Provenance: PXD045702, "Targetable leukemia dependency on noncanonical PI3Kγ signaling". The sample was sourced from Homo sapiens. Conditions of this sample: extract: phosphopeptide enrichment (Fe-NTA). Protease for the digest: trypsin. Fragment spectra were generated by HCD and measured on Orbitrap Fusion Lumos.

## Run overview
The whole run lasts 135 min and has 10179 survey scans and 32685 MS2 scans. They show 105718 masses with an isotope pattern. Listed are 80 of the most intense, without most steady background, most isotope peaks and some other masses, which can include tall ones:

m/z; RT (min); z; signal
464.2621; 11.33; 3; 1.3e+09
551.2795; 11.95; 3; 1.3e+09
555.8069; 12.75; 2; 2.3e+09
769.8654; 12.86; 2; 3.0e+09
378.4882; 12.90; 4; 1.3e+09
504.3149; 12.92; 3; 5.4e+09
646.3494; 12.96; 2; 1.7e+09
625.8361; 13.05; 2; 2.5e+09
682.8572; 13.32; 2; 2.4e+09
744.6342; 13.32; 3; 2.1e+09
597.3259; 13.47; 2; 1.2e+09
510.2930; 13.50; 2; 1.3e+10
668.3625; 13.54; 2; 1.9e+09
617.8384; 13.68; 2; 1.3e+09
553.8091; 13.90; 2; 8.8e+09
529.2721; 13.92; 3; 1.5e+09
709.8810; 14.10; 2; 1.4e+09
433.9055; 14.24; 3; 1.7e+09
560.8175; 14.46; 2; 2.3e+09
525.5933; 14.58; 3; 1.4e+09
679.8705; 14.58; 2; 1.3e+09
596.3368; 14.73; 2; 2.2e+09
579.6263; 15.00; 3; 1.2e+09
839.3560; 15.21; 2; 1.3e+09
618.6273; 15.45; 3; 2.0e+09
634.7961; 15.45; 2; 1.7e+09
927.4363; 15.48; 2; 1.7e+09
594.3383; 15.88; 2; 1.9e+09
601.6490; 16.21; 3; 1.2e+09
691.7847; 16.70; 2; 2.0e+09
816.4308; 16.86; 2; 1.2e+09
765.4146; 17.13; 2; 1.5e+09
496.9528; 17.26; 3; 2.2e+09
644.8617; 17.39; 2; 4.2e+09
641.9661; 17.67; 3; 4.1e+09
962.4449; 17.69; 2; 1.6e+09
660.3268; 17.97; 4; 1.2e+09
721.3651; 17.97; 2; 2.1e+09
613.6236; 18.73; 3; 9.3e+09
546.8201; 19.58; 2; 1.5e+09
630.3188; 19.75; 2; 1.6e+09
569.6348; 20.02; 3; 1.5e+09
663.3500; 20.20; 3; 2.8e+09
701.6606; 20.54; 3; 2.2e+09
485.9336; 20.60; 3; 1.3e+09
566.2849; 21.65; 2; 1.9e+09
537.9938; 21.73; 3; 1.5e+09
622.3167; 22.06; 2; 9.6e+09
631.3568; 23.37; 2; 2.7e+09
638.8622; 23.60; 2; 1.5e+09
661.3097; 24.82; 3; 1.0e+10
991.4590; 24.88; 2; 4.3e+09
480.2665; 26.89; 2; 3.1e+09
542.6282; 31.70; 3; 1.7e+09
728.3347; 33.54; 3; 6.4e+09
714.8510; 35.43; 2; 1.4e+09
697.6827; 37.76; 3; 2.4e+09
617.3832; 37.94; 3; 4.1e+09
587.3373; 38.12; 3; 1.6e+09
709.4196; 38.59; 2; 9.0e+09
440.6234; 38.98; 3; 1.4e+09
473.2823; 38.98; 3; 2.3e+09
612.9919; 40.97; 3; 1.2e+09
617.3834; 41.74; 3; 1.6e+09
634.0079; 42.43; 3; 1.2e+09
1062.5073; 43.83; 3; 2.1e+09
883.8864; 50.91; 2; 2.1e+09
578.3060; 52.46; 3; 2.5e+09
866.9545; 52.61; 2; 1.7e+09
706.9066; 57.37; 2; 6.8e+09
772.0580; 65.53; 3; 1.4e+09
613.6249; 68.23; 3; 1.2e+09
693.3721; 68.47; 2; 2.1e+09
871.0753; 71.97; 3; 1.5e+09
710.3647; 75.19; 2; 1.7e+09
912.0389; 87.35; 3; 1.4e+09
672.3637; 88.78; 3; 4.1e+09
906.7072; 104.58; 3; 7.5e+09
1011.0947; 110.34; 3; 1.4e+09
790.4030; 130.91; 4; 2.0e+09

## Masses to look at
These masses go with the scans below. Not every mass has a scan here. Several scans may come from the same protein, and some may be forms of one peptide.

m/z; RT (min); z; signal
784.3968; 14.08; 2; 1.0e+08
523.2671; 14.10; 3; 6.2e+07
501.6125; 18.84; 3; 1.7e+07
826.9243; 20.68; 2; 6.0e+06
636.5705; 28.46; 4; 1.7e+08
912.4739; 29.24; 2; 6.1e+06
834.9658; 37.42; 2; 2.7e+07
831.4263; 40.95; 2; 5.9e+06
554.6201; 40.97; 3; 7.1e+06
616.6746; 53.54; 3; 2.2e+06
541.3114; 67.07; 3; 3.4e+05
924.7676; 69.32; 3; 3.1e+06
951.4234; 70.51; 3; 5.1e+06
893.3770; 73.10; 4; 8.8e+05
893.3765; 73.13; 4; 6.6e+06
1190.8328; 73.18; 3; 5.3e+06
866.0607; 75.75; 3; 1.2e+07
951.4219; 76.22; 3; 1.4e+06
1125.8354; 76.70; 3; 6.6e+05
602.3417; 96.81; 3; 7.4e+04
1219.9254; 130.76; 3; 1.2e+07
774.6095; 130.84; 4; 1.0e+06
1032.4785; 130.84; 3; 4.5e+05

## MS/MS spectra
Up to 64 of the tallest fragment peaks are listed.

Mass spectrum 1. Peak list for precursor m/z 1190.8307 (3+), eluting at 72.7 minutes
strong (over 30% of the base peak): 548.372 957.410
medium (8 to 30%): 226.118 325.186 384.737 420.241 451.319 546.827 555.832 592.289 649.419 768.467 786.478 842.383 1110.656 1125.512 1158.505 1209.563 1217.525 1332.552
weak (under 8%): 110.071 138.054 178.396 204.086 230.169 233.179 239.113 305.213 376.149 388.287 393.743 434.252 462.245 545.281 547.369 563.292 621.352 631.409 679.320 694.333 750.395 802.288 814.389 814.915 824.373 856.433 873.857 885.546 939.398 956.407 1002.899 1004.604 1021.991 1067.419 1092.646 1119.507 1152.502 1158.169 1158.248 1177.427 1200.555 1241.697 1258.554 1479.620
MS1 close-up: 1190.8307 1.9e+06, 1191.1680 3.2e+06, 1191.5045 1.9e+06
Ion assignments: y1 451.319, y2 548.372, y3 649.419, y4 786.478, y4^2 393.743, y5 885.546, y7 1110.656, y7^2 555.832, y8 1241.697, y8^2 621.352, y10^2 750.395, y11^2 814.915, b1 420.241, b3 592.289, b4 679.320, b5 842.383, b6 957.410, b8 1217.525, b9 1332.552, b10 1479.620, y3-18 631.409, y4-18 768.467, y4-18^2 384.737, y7-18 1092.646, y7-18^2 546.827, y12-98^2 856.433, y18-98^2 1258.554, b5-18 824.373, b6-18 939.398, a5 814.389, p-98^3 1158.169, internal PQ 226.118, internal HT 239.113, internal PQV 325.186, internal YDP 376.149, internal PQVH 462.245, internal PQVHT 563.292, imm(H) 110.071, cleaved tag 305.213, p-98^3+i 1158.505
First choice: [TMTpro]-DGDSYDPYDFS[Phospho]DT[Phospho]EEEMPQVHTPK[TMTpro] - confident
From: DNA replication licensing factor MCM3 (MCM3, P25205)

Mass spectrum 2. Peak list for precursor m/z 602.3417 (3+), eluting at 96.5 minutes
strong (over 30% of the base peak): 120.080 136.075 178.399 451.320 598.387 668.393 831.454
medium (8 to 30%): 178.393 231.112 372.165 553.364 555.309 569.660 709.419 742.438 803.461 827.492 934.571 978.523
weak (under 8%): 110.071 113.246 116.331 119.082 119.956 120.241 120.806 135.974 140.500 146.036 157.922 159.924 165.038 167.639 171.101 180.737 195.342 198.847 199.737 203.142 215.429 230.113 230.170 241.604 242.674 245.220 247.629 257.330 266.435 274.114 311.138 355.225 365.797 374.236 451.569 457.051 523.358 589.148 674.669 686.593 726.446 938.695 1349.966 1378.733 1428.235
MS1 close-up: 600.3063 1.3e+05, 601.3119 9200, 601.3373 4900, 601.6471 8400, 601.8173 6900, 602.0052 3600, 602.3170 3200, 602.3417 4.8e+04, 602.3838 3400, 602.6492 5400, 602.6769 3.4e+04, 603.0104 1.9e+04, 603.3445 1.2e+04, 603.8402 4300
Ion assignments: y1 451.320, y2 598.387, y3 726.446, y4 827.492, b2 555.309, b3 668.393, b4 831.454, b5 978.523, y3-17 709.419, a4 803.461, internal TQ 230.113, internal YF 311.138, imm(F) 120.080, imm(Y) 136.075
First choice: [TMTpro]-SYLYFTQFK[TMTpro] - confident
From: Myeloid-derived growth factor (MYDGF, Q969H8)

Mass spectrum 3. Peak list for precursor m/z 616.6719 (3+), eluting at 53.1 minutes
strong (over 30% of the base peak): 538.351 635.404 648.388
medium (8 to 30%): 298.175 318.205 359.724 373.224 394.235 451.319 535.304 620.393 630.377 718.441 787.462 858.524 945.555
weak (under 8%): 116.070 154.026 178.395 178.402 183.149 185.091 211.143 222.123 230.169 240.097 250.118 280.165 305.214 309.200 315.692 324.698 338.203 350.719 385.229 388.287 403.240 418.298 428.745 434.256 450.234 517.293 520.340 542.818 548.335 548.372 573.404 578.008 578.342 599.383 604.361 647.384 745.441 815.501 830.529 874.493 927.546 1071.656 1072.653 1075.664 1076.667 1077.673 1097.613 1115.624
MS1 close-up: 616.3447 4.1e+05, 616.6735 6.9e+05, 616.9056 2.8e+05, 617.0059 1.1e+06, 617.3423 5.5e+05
Ion assignments: y1 451.319, y2 538.351, y3 635.404, y3^2 318.205, b1 434.256, b2 535.304, b3 648.388, b4 745.441, b5 858.524, b6 945.555, y2-18 520.340, y3-18^2 309.200, y4-98 718.441, y4-98^2 359.724, y5-98^2 403.240, b2-18 517.293, b3-18 630.377, b6-18 927.546, b8-98 1115.624, a3 620.393, a5 830.529, internal LP-28 183.149, internal PS 185.091, internal LP 211.143, internal PIS-18 280.165, internal PIS 298.175, cleaved tag 305.214
First choice: [TMTpro]-ETLPISST[Phospho]PSK[TMTpro] - confident
From: Forkhead box protein M1 (FOXM1, Q08050)

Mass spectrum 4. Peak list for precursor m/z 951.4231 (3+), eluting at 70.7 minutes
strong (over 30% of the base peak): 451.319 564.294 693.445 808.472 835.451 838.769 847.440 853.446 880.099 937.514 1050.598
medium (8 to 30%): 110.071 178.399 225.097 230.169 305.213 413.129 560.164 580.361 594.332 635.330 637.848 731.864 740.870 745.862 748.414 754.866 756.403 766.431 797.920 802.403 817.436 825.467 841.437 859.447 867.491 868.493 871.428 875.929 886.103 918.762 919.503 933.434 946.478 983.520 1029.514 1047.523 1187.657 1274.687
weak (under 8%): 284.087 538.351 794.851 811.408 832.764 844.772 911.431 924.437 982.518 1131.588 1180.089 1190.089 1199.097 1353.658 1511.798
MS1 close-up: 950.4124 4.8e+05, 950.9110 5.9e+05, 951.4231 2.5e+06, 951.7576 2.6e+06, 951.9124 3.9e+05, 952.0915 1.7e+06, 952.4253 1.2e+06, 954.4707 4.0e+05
Ion assignments: y1 451.319, y2 580.361, y3 693.445, y4 808.472, y5 937.514, y6 1050.598, y7 1187.657, y7^2 594.332, y8 1274.687, y8^2 637.848, b3 564.294, b4 635.330, b5 748.414, b6 835.451, y5-18 919.503, b6-18 817.436, b7-18 946.478, b8-98 1047.523, p-98^3 918.762, internal SH 225.097, imm(H) 110.071, cleaved tag 305.213
First choice: [TMTpro]-GSDALSET[Phospho]S[Phospho]S[Phospho]VSHIEDLEK[TMTpro] - leaning; else [TMTpro]-GSDALS[Phospho]ETS[Phospho]S[Phospho]VSHIEDLEK[TMTpro] - doubtful
From: Pyridoxal-dependent decarboxylase domain-containing protein 1 (PDXDC1, Q6P996)

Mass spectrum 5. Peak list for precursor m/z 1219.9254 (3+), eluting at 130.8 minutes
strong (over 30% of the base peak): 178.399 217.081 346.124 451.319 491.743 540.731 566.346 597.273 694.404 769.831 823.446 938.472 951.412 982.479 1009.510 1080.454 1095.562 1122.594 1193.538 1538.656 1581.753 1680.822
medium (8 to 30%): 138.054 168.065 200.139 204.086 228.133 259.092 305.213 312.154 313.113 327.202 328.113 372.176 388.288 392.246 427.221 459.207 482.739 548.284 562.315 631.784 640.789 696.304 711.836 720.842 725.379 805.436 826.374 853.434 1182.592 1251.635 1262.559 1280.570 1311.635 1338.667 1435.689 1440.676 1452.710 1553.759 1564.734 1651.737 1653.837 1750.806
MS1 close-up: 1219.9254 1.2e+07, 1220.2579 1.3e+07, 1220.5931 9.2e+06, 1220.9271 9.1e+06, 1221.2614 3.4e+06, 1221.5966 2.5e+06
Ion assignments: y1 451.319, y2 566.346, y3 694.404, y4 823.446, y5 938.472, y6 1009.510, y7 1122.594, y8 1251.635, y9 1338.667, y10 1452.710, y11 1581.753, y12 1680.822, b1 392.246, b5 951.412, b6 1080.454, b7 1193.538, b8 1280.570, b10 1538.656, b11 1651.737, b12 1750.806, y4-18 805.436, y10-17 1435.689, y11-17 1564.734, b3-98 562.315, b4-98 725.379, b5-98 853.434, b6-98 982.479, b7-98 1095.562, b8-98 1182.592, b8-18 1262.559, b9-98 1311.635, b10-98 1440.676, b11-98 1553.759, internal VQ-28 200.139, internal SE 217.081, internal VQ 228.133, internal EE 259.092, internal VQV 327.202, internal SEE-18 328.113, internal SEE 346.124, internal EEL 372.176, internal ELSE 459.207, cleaved tag 305.213
First choice: [TMTpro]-STS[Phospho]YQELSEELVQVVENSELADEQDK[TMTpro] - tentative; else [TMTpro]-S[Phospho]TSYQELSEELVQVVENSELADEQDK[TMTpro] - doubtful; else [TMTpro]-ST[Phospho]SYQELSEELVQVVENSELADEQDK[TMTpro] - doubtful
From: Proton-activated chloride channel (PACC1, Q9H813)

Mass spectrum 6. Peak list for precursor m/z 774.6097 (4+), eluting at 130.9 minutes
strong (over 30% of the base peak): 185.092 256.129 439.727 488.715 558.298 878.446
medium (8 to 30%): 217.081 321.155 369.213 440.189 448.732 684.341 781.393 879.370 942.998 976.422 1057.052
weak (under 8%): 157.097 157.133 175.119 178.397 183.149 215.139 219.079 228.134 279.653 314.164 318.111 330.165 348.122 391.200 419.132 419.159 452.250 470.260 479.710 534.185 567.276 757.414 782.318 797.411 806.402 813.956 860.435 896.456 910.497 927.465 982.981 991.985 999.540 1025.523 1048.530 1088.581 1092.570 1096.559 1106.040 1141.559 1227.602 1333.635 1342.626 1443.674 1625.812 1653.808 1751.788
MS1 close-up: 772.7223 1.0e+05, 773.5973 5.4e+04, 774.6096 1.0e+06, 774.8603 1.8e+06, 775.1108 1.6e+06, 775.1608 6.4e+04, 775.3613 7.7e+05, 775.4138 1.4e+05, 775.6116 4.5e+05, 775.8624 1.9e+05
Ion assignments: y1 175.119, y6 558.298, y6^2 279.653, y8 782.318, y9 879.370, y9^2 440.189, y10 976.422, y10^2 488.715, b2 185.092, b3 256.129, b4 369.213, b5 470.260, y7-98^2 314.164, y8-98 684.341, y9-98 781.393, y9-98^2 391.200, y10-98 878.446, y10-98^2 439.727, y10-18^2 479.710, y12-98 1088.581, y18-98^2 927.465, y19-98^2 991.985, y20-98^2 1048.530, y21-98^2 1106.040, y22-98^2 1141.559, b5-18 452.250, b6-18 567.276, a2 157.097, a3 228.134, internal IT 215.139, internal TD 217.081, internal DMA 318.111, internal ITD 330.165, internal TDM 348.122, internal PPGS[Phospho] 419.132, internal TDMA 419.159
First choice: [Acetyl]-AAAITDMADLEELSRLS[Phospho]PLPPGS[Phospho]PGSAAR - fairly confident; else [Acetyl]-AAAITDMADLEELS[Phospho]RLSPLPPGS[Phospho]PGSAAR - doubtful
From: Zinc finger protein AEBP2 (AEBP2, Q6ZN18)

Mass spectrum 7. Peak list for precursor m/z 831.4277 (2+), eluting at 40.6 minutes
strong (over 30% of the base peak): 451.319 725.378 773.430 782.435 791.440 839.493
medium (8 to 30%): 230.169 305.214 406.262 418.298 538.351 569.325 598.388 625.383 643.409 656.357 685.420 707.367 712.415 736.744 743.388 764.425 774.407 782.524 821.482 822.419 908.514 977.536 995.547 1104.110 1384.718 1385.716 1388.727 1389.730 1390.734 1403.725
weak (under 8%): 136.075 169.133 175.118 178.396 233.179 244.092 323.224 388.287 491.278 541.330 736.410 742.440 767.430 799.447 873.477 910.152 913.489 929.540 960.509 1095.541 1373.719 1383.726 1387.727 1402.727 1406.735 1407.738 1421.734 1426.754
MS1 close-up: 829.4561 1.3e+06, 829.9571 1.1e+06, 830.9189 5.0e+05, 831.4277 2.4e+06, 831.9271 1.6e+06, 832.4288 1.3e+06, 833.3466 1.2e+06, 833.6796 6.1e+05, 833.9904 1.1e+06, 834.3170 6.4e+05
Ion assignments: y1 451.319, y2 598.388, y3 685.420, y4 742.440, y5 839.493, b1 406.262, b2 569.325, b3 656.357, y5-18 821.482, y6-98 908.514, y7-98 995.547, b4-98 725.378, a2 541.330, p-98^2 782.435, p-18^2 822.419, imm(Y) 136.075, cleaved tag 305.214
First choice: [TMTpro]-TYSS[Phospho]PGSFK[TMTpro] - confident
From: Zinc finger CCHC domain-containing protein 7 (ZCCHC7, Q8N3Z6)

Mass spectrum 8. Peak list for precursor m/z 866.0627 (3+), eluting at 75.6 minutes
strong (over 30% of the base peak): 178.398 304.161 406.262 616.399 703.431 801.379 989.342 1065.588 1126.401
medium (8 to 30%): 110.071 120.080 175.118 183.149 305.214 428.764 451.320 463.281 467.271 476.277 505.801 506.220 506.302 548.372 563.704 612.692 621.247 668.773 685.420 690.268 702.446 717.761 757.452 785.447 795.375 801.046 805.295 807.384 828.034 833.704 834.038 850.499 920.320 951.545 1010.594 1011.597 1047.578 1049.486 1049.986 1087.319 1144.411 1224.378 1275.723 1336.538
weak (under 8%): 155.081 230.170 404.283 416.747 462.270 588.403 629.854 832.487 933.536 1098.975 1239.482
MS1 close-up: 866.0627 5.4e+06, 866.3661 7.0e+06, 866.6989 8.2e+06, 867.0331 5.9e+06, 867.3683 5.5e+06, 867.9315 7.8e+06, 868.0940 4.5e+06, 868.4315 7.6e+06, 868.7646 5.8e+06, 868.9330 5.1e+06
Ion assignments: no assignments
First choice: no reliable match

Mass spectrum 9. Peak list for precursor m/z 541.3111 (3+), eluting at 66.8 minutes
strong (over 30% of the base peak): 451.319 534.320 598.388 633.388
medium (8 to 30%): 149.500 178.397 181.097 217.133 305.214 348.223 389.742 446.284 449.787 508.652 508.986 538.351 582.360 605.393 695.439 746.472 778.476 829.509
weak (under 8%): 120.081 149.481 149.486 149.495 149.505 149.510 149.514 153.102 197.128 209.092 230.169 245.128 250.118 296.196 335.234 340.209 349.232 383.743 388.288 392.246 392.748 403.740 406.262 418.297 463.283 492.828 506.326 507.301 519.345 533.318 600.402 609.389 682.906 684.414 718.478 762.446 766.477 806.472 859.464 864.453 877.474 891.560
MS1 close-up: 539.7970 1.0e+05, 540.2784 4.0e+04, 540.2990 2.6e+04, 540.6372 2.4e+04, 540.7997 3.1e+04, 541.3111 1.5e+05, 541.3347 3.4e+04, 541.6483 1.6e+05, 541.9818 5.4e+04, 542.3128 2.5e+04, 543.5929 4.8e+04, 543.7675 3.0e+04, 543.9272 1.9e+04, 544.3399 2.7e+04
Ion assignments: no assignments
First choice: unassigned

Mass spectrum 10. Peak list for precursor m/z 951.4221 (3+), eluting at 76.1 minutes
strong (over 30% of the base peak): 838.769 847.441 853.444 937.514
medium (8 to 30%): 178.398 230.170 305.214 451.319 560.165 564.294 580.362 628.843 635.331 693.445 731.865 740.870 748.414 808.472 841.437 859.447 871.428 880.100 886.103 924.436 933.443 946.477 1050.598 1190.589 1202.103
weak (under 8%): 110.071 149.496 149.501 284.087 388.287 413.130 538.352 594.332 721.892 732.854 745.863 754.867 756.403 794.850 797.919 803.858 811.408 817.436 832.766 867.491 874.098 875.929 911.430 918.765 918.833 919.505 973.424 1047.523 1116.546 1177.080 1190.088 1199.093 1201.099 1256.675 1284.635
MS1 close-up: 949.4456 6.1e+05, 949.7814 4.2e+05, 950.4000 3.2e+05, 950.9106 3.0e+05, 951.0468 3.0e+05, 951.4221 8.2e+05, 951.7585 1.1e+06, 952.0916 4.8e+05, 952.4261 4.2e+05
Ion assignments: y1 451.319, y2 580.362, y3 693.445, y4 808.472, y5 937.514, y6 1050.598, y7^2 594.332, b3 564.294, b4 635.331, b5 748.414, y5-18 919.505, y8-98 1256.675, y8-98^2 628.843, y10-98^2 721.892, b6-98 817.436, b7-98 946.477, b8-98 1047.523, p-98^3 918.765, imm(H) 110.071, cleaved tag 305.214
First choice: [TMTpro]-GSDALS[Phospho]ETS[Phospho]SVS[Phospho]HIEDLEK[TMTpro] - leaning; else [TMTpro]-GSDALSET[Phospho]S[Phospho]SVS[Phospho]HIEDLEK[TMTpro] - doubtful; else [TMTpro]-GSDALS[Phospho]ETSS[Phospho]VS[Phospho]HIEDLEK[TMTpro] - doubtful
From: Pyridoxal-dependent decarboxylase domain-containing protein 1 (PDXDC1, Q6P996)

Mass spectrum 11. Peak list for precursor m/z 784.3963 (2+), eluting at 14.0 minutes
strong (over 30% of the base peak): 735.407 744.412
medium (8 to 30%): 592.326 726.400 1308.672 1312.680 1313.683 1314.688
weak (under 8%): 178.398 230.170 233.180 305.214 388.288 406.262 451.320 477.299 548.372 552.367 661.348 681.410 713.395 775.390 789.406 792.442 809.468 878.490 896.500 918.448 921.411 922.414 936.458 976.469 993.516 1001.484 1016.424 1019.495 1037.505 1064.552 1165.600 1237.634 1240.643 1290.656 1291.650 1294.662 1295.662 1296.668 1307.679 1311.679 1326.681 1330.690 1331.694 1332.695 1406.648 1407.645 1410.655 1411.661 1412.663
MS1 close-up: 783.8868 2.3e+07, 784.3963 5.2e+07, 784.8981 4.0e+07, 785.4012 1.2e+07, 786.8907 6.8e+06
Ion assignments: y1 451.320, y2 552.367, y3 681.410, y4 809.468, y5 976.469, b1 406.262, b2 477.299, b3 592.326, b6 1016.424, y4-17 792.442, y5-98 878.490, y6-98 993.516, y7-98 1064.552, b4-98 661.348, b5-98 789.406, b6-98 918.448, b7-98 1019.495, p-98^2 735.407, p-18^2 775.390, cleaved tag 305.214
First choice: [TMTpro]-TADS[Phospho]QETK[TMTpro] - confident
From: DNA replication licensing factor MCM3 (MCM3, P25205)

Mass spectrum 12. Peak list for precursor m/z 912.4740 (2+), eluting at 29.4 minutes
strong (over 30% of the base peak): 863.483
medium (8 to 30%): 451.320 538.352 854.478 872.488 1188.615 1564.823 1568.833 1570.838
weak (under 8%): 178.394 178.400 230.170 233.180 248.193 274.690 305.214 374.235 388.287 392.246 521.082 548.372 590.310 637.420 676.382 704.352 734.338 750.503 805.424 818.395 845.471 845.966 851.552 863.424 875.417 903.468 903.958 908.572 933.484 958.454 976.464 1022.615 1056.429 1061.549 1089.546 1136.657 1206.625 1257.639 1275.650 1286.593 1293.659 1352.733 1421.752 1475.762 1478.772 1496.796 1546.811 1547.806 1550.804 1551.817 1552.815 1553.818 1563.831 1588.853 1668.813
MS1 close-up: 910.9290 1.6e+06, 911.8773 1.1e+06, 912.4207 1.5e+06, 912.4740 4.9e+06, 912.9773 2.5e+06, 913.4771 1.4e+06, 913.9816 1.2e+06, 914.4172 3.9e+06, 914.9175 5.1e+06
Ion assignments: y1 451.320, y2 538.352, y3 637.420, y4 750.503, y5 851.552, y6 908.572, y7 1022.615, y8 1136.657, y10 1352.733, b9 1286.593, b3-98 590.310, b4-98 704.352, b5-98 818.395, b6-98 875.417, b7-98 976.464, b7-18 1056.429, b8-98 1089.546, b9-98 1188.615, b10-98 1275.650, p-98^2 863.483, p-18^2 903.468, p-17^2 903.958, cleaved tag 305.214
First choice: [TMTpro]-S[Phospho]SENNGTLVSK[TMTpro] - leaning; else [TMTpro]-SS[Phospho]ENNGTLVSK[TMTpro] - doubtful
From: Lysine-specific demethylase 3A (KDM3A, Q9Y4C1)

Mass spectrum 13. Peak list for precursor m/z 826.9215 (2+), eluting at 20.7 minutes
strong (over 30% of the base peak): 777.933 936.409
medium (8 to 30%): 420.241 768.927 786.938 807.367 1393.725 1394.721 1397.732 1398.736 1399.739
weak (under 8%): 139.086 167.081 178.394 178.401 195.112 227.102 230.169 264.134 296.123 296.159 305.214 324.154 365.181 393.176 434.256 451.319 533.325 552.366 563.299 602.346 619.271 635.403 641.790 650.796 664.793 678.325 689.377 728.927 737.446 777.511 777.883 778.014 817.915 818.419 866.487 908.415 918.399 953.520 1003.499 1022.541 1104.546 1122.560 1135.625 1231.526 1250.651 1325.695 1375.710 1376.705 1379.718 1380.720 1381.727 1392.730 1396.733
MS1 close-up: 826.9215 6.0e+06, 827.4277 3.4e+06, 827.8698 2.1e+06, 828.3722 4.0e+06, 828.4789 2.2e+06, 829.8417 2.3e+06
Ion assignments: y1 451.319, y2 552.366, y4 737.446, y5 866.487, y6 953.520, b1 420.241, b2 533.325, y7-98 1022.541, y8-98 1135.625, b3-98 602.346, b4-98 689.377, b7-98 1003.499, b8-98 1104.546, p-98^2 777.933, p-18^2 817.915, cleaved tag 305.214, p-18^2+i 818.419
First choice: [TMTpro]-DLS[Phospho]SEGQTK[TMTpro] - confident
From: Centromere protein Q (CENPQ, Q7L2Z9)

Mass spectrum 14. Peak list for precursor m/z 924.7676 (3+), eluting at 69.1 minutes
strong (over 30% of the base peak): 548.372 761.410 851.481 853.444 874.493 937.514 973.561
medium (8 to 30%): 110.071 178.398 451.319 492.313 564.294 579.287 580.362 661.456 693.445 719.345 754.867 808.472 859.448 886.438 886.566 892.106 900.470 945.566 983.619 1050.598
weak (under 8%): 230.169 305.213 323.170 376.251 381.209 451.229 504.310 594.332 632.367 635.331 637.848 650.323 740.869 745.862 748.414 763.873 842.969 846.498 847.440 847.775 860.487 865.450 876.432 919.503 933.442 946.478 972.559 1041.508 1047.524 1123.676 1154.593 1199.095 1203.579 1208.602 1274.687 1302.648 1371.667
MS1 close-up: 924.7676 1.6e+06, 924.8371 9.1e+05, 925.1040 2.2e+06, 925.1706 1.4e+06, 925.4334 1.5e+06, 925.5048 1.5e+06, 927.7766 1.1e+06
Ion assignments: y1 451.319, y2 580.362, y3 693.445, y4 808.472, y5 937.514, y6 1050.598, y7^2 594.332, y8 1274.687, y8^2 637.848, b3 564.294, b4 635.331, b5 748.414, y5-18 919.503, b7-98 946.478, b8-98 1047.524, p-98^3 892.106, imm(H) 110.071, cleaved tag 305.213
First choice: [TMTpro]-GSDALS[Phospho]ETS[Phospho]SVSHIEDLEK[TMTpro] - tentative; else [TMTpro]-GSDALS[Phospho]ETSS[Phospho]VSHIEDLEK[TMTpro] - doubtful
From: Pyridoxal-dependent decarboxylase domain-containing protein 1 (PDXDC1, Q6P996)

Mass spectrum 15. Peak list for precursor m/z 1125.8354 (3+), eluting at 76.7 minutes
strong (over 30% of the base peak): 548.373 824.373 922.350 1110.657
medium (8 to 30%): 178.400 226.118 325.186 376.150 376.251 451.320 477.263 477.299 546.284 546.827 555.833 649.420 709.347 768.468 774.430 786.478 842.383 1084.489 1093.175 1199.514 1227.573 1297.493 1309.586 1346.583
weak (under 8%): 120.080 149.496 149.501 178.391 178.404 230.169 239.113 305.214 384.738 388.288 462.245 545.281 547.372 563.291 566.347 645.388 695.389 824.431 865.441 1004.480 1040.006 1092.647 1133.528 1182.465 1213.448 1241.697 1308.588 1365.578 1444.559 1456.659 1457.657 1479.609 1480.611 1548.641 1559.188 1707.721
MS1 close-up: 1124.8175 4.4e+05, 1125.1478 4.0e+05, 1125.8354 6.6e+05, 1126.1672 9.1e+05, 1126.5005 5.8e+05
Compared with scan 1, the neutral mass is about 194.99 Da lighter. Shared peaks include scan 1's y1, y2, y3, y4, y7, y7^2 and y8.
Ion assignments: y1 451.320, y2 548.373, y3 649.420, y4 786.478, y7 1110.657, y7^2 555.833, y8 1241.697, y12^2 865.441, y15^2 1040.006, y18^2 1227.573, b2 477.263, b5 922.350, b7 1182.465, b8 1297.493, b9 1444.559, y4-18 768.468, y4-18^2 384.738, y7-18 1092.647, y7-18^2 546.827, b3-98 546.284, b4-98 709.347, b5-98 824.373, b7-98 1084.489, b8-98 1199.514, b9-98 1346.583, b11-98 1548.641, b21-98^2 1365.578, p-98^3 1093.175, internal PQ 226.118, internal HT 239.113, internal PQV 325.186, internal YDP 376.150, internal PQVH 462.245, internal PQVHT 563.291, imm(F) 120.080, cleaved tag 305.214
First choice: [TMTpro]-GDS[Phospho]YDPYDFSDTEEEMPQVHTPK[TMTpro] - confident
From: DNA replication licensing factor MCM3 (MCM3, P25205)

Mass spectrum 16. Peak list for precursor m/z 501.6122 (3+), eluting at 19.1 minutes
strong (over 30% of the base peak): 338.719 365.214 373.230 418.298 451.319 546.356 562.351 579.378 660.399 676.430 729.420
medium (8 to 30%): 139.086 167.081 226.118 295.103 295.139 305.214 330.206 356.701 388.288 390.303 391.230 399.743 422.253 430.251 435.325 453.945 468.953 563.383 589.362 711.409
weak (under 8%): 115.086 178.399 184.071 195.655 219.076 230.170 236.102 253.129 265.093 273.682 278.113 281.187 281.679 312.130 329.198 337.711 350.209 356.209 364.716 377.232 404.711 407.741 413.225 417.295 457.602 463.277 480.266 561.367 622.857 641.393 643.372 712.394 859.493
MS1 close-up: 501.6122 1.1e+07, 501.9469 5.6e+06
Ion assignments: y1 451.319, y2 579.378, y3 676.430, y3^2 338.719, b1 418.298, b2 546.356, b3 660.399, y2-18 561.367, y2-17 562.351, y2-17^2 281.679, y3-17^2 330.206, y4-98^2 373.230, y5-98 859.493, y5-98^2 430.251, b3-17 643.372, b4-98 729.420, a1 390.303, p-98^3 468.953, internal PQ 226.118, cleaved tag 305.214
First choice: [TMTpro]-IQNS[Phospho]PQK[TMTpro] - confident
From: Transcription elongation factor A N-terminal and central domain-containing protein 2 (TCEANC2, Q96MN5)

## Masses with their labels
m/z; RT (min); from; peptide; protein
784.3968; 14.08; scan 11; [TMTpro]-TADS[Phospho]QETK[TMTpro]; MCM3
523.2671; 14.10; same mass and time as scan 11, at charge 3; [TMTpro]-TADS[Phospho]QETK[TMTpro]; MCM3
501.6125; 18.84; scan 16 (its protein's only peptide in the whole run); [TMTpro]-IQNS[Phospho]PQK[TMTpro]; TCEANC2 (rests on one peptide)
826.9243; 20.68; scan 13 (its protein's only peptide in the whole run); [TMTpro]-DLS[Phospho]SEGQTK[TMTpro]; CENPQ (rests on one peptide)
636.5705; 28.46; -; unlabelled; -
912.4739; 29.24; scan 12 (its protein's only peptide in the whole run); [TMTpro]-S[Phospho]SENNGTLVSK[TMTpro] (site uncertain); KDM3A (rests on one peptide)
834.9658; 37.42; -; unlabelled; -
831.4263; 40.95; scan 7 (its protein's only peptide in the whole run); [TMTpro]-TYSS[Phospho]PGSFK[TMTpro]; ZCCHC7 (rests on one peptide)
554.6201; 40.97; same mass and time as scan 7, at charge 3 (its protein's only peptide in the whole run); [TMTpro]-TYSS[Phospho]PGSFK[TMTpro]; ZCCHC7 (rests on one peptide)
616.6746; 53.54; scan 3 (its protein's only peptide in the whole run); [TMTpro]-ETLPISST[Phospho]PSK[TMTpro]; FOXM1 (rests on one peptide)
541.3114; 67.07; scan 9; unlabelled; -
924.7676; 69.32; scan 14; [TMTpro]-GSDALS[Phospho]ETS[Phospho]SVSHIEDLEK[TMTpro] (site uncertain); PDXDC1
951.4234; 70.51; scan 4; [TMTpro]-GSDALSET[Phospho]S[Phospho]S[Phospho]VSHIEDLEK[TMTpro] (site uncertain); PDXDC1
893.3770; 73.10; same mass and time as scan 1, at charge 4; [TMTpro]-DGDSYDPYDFS[Phospho]DT[Phospho]EEEMPQVHTPK[TMTpro]; MCM3
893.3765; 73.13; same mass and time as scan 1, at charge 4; [TMTpro]-DGDSYDPYDFS[Phospho]DT[Phospho]EEEMPQVHTPK[TMTpro]; MCM3
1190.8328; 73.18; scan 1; [TMTpro]-DGDSYDPYDFS[Phospho]DT[Phospho]EEEMPQVHTPK[TMTpro]; MCM3
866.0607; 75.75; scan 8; unlabelled; -
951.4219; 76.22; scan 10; [TMTpro]-GSDALS[Phospho]ETS[Phospho]SVS[Phospho]HIEDLEK[TMTpro] (site uncertain); PDXDC1
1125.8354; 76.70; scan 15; [TMTpro]-GDS[Phospho]YDPYDFSDTEEEMPQVHTPK[TMTpro]; MCM3
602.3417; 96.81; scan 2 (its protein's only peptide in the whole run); [TMTpro]-SYLYFTQFK[TMTpro]; MYDGF (rests on one peptide)
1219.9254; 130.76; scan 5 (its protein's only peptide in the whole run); [TMTpro]-STS[Phospho]YQELSEELVQVVENSELADEQDK[TMTpro] (site uncertain); PACC1 (rests on one peptide)
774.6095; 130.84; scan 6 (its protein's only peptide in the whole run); [Acetyl]-AAAITDMADLEELSRLS[Phospho]PLPPGS[Phospho]PGSAAR (site uncertain); AEBP2 (rests on one peptide)
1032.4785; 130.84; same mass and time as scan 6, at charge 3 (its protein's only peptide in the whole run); [Acetyl]-AAAITDMADLEELSRLS[Phospho]PLPPGS[Phospho]PGSAAR (site uncertain); AEBP2 (rests on one peptide)

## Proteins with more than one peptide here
- Scans 1, 11 and 15: 3 peptides of DNA replication licensing factor MCM3 (MCM3, P25205). These scans cover residues 701-732 of its 808 residues.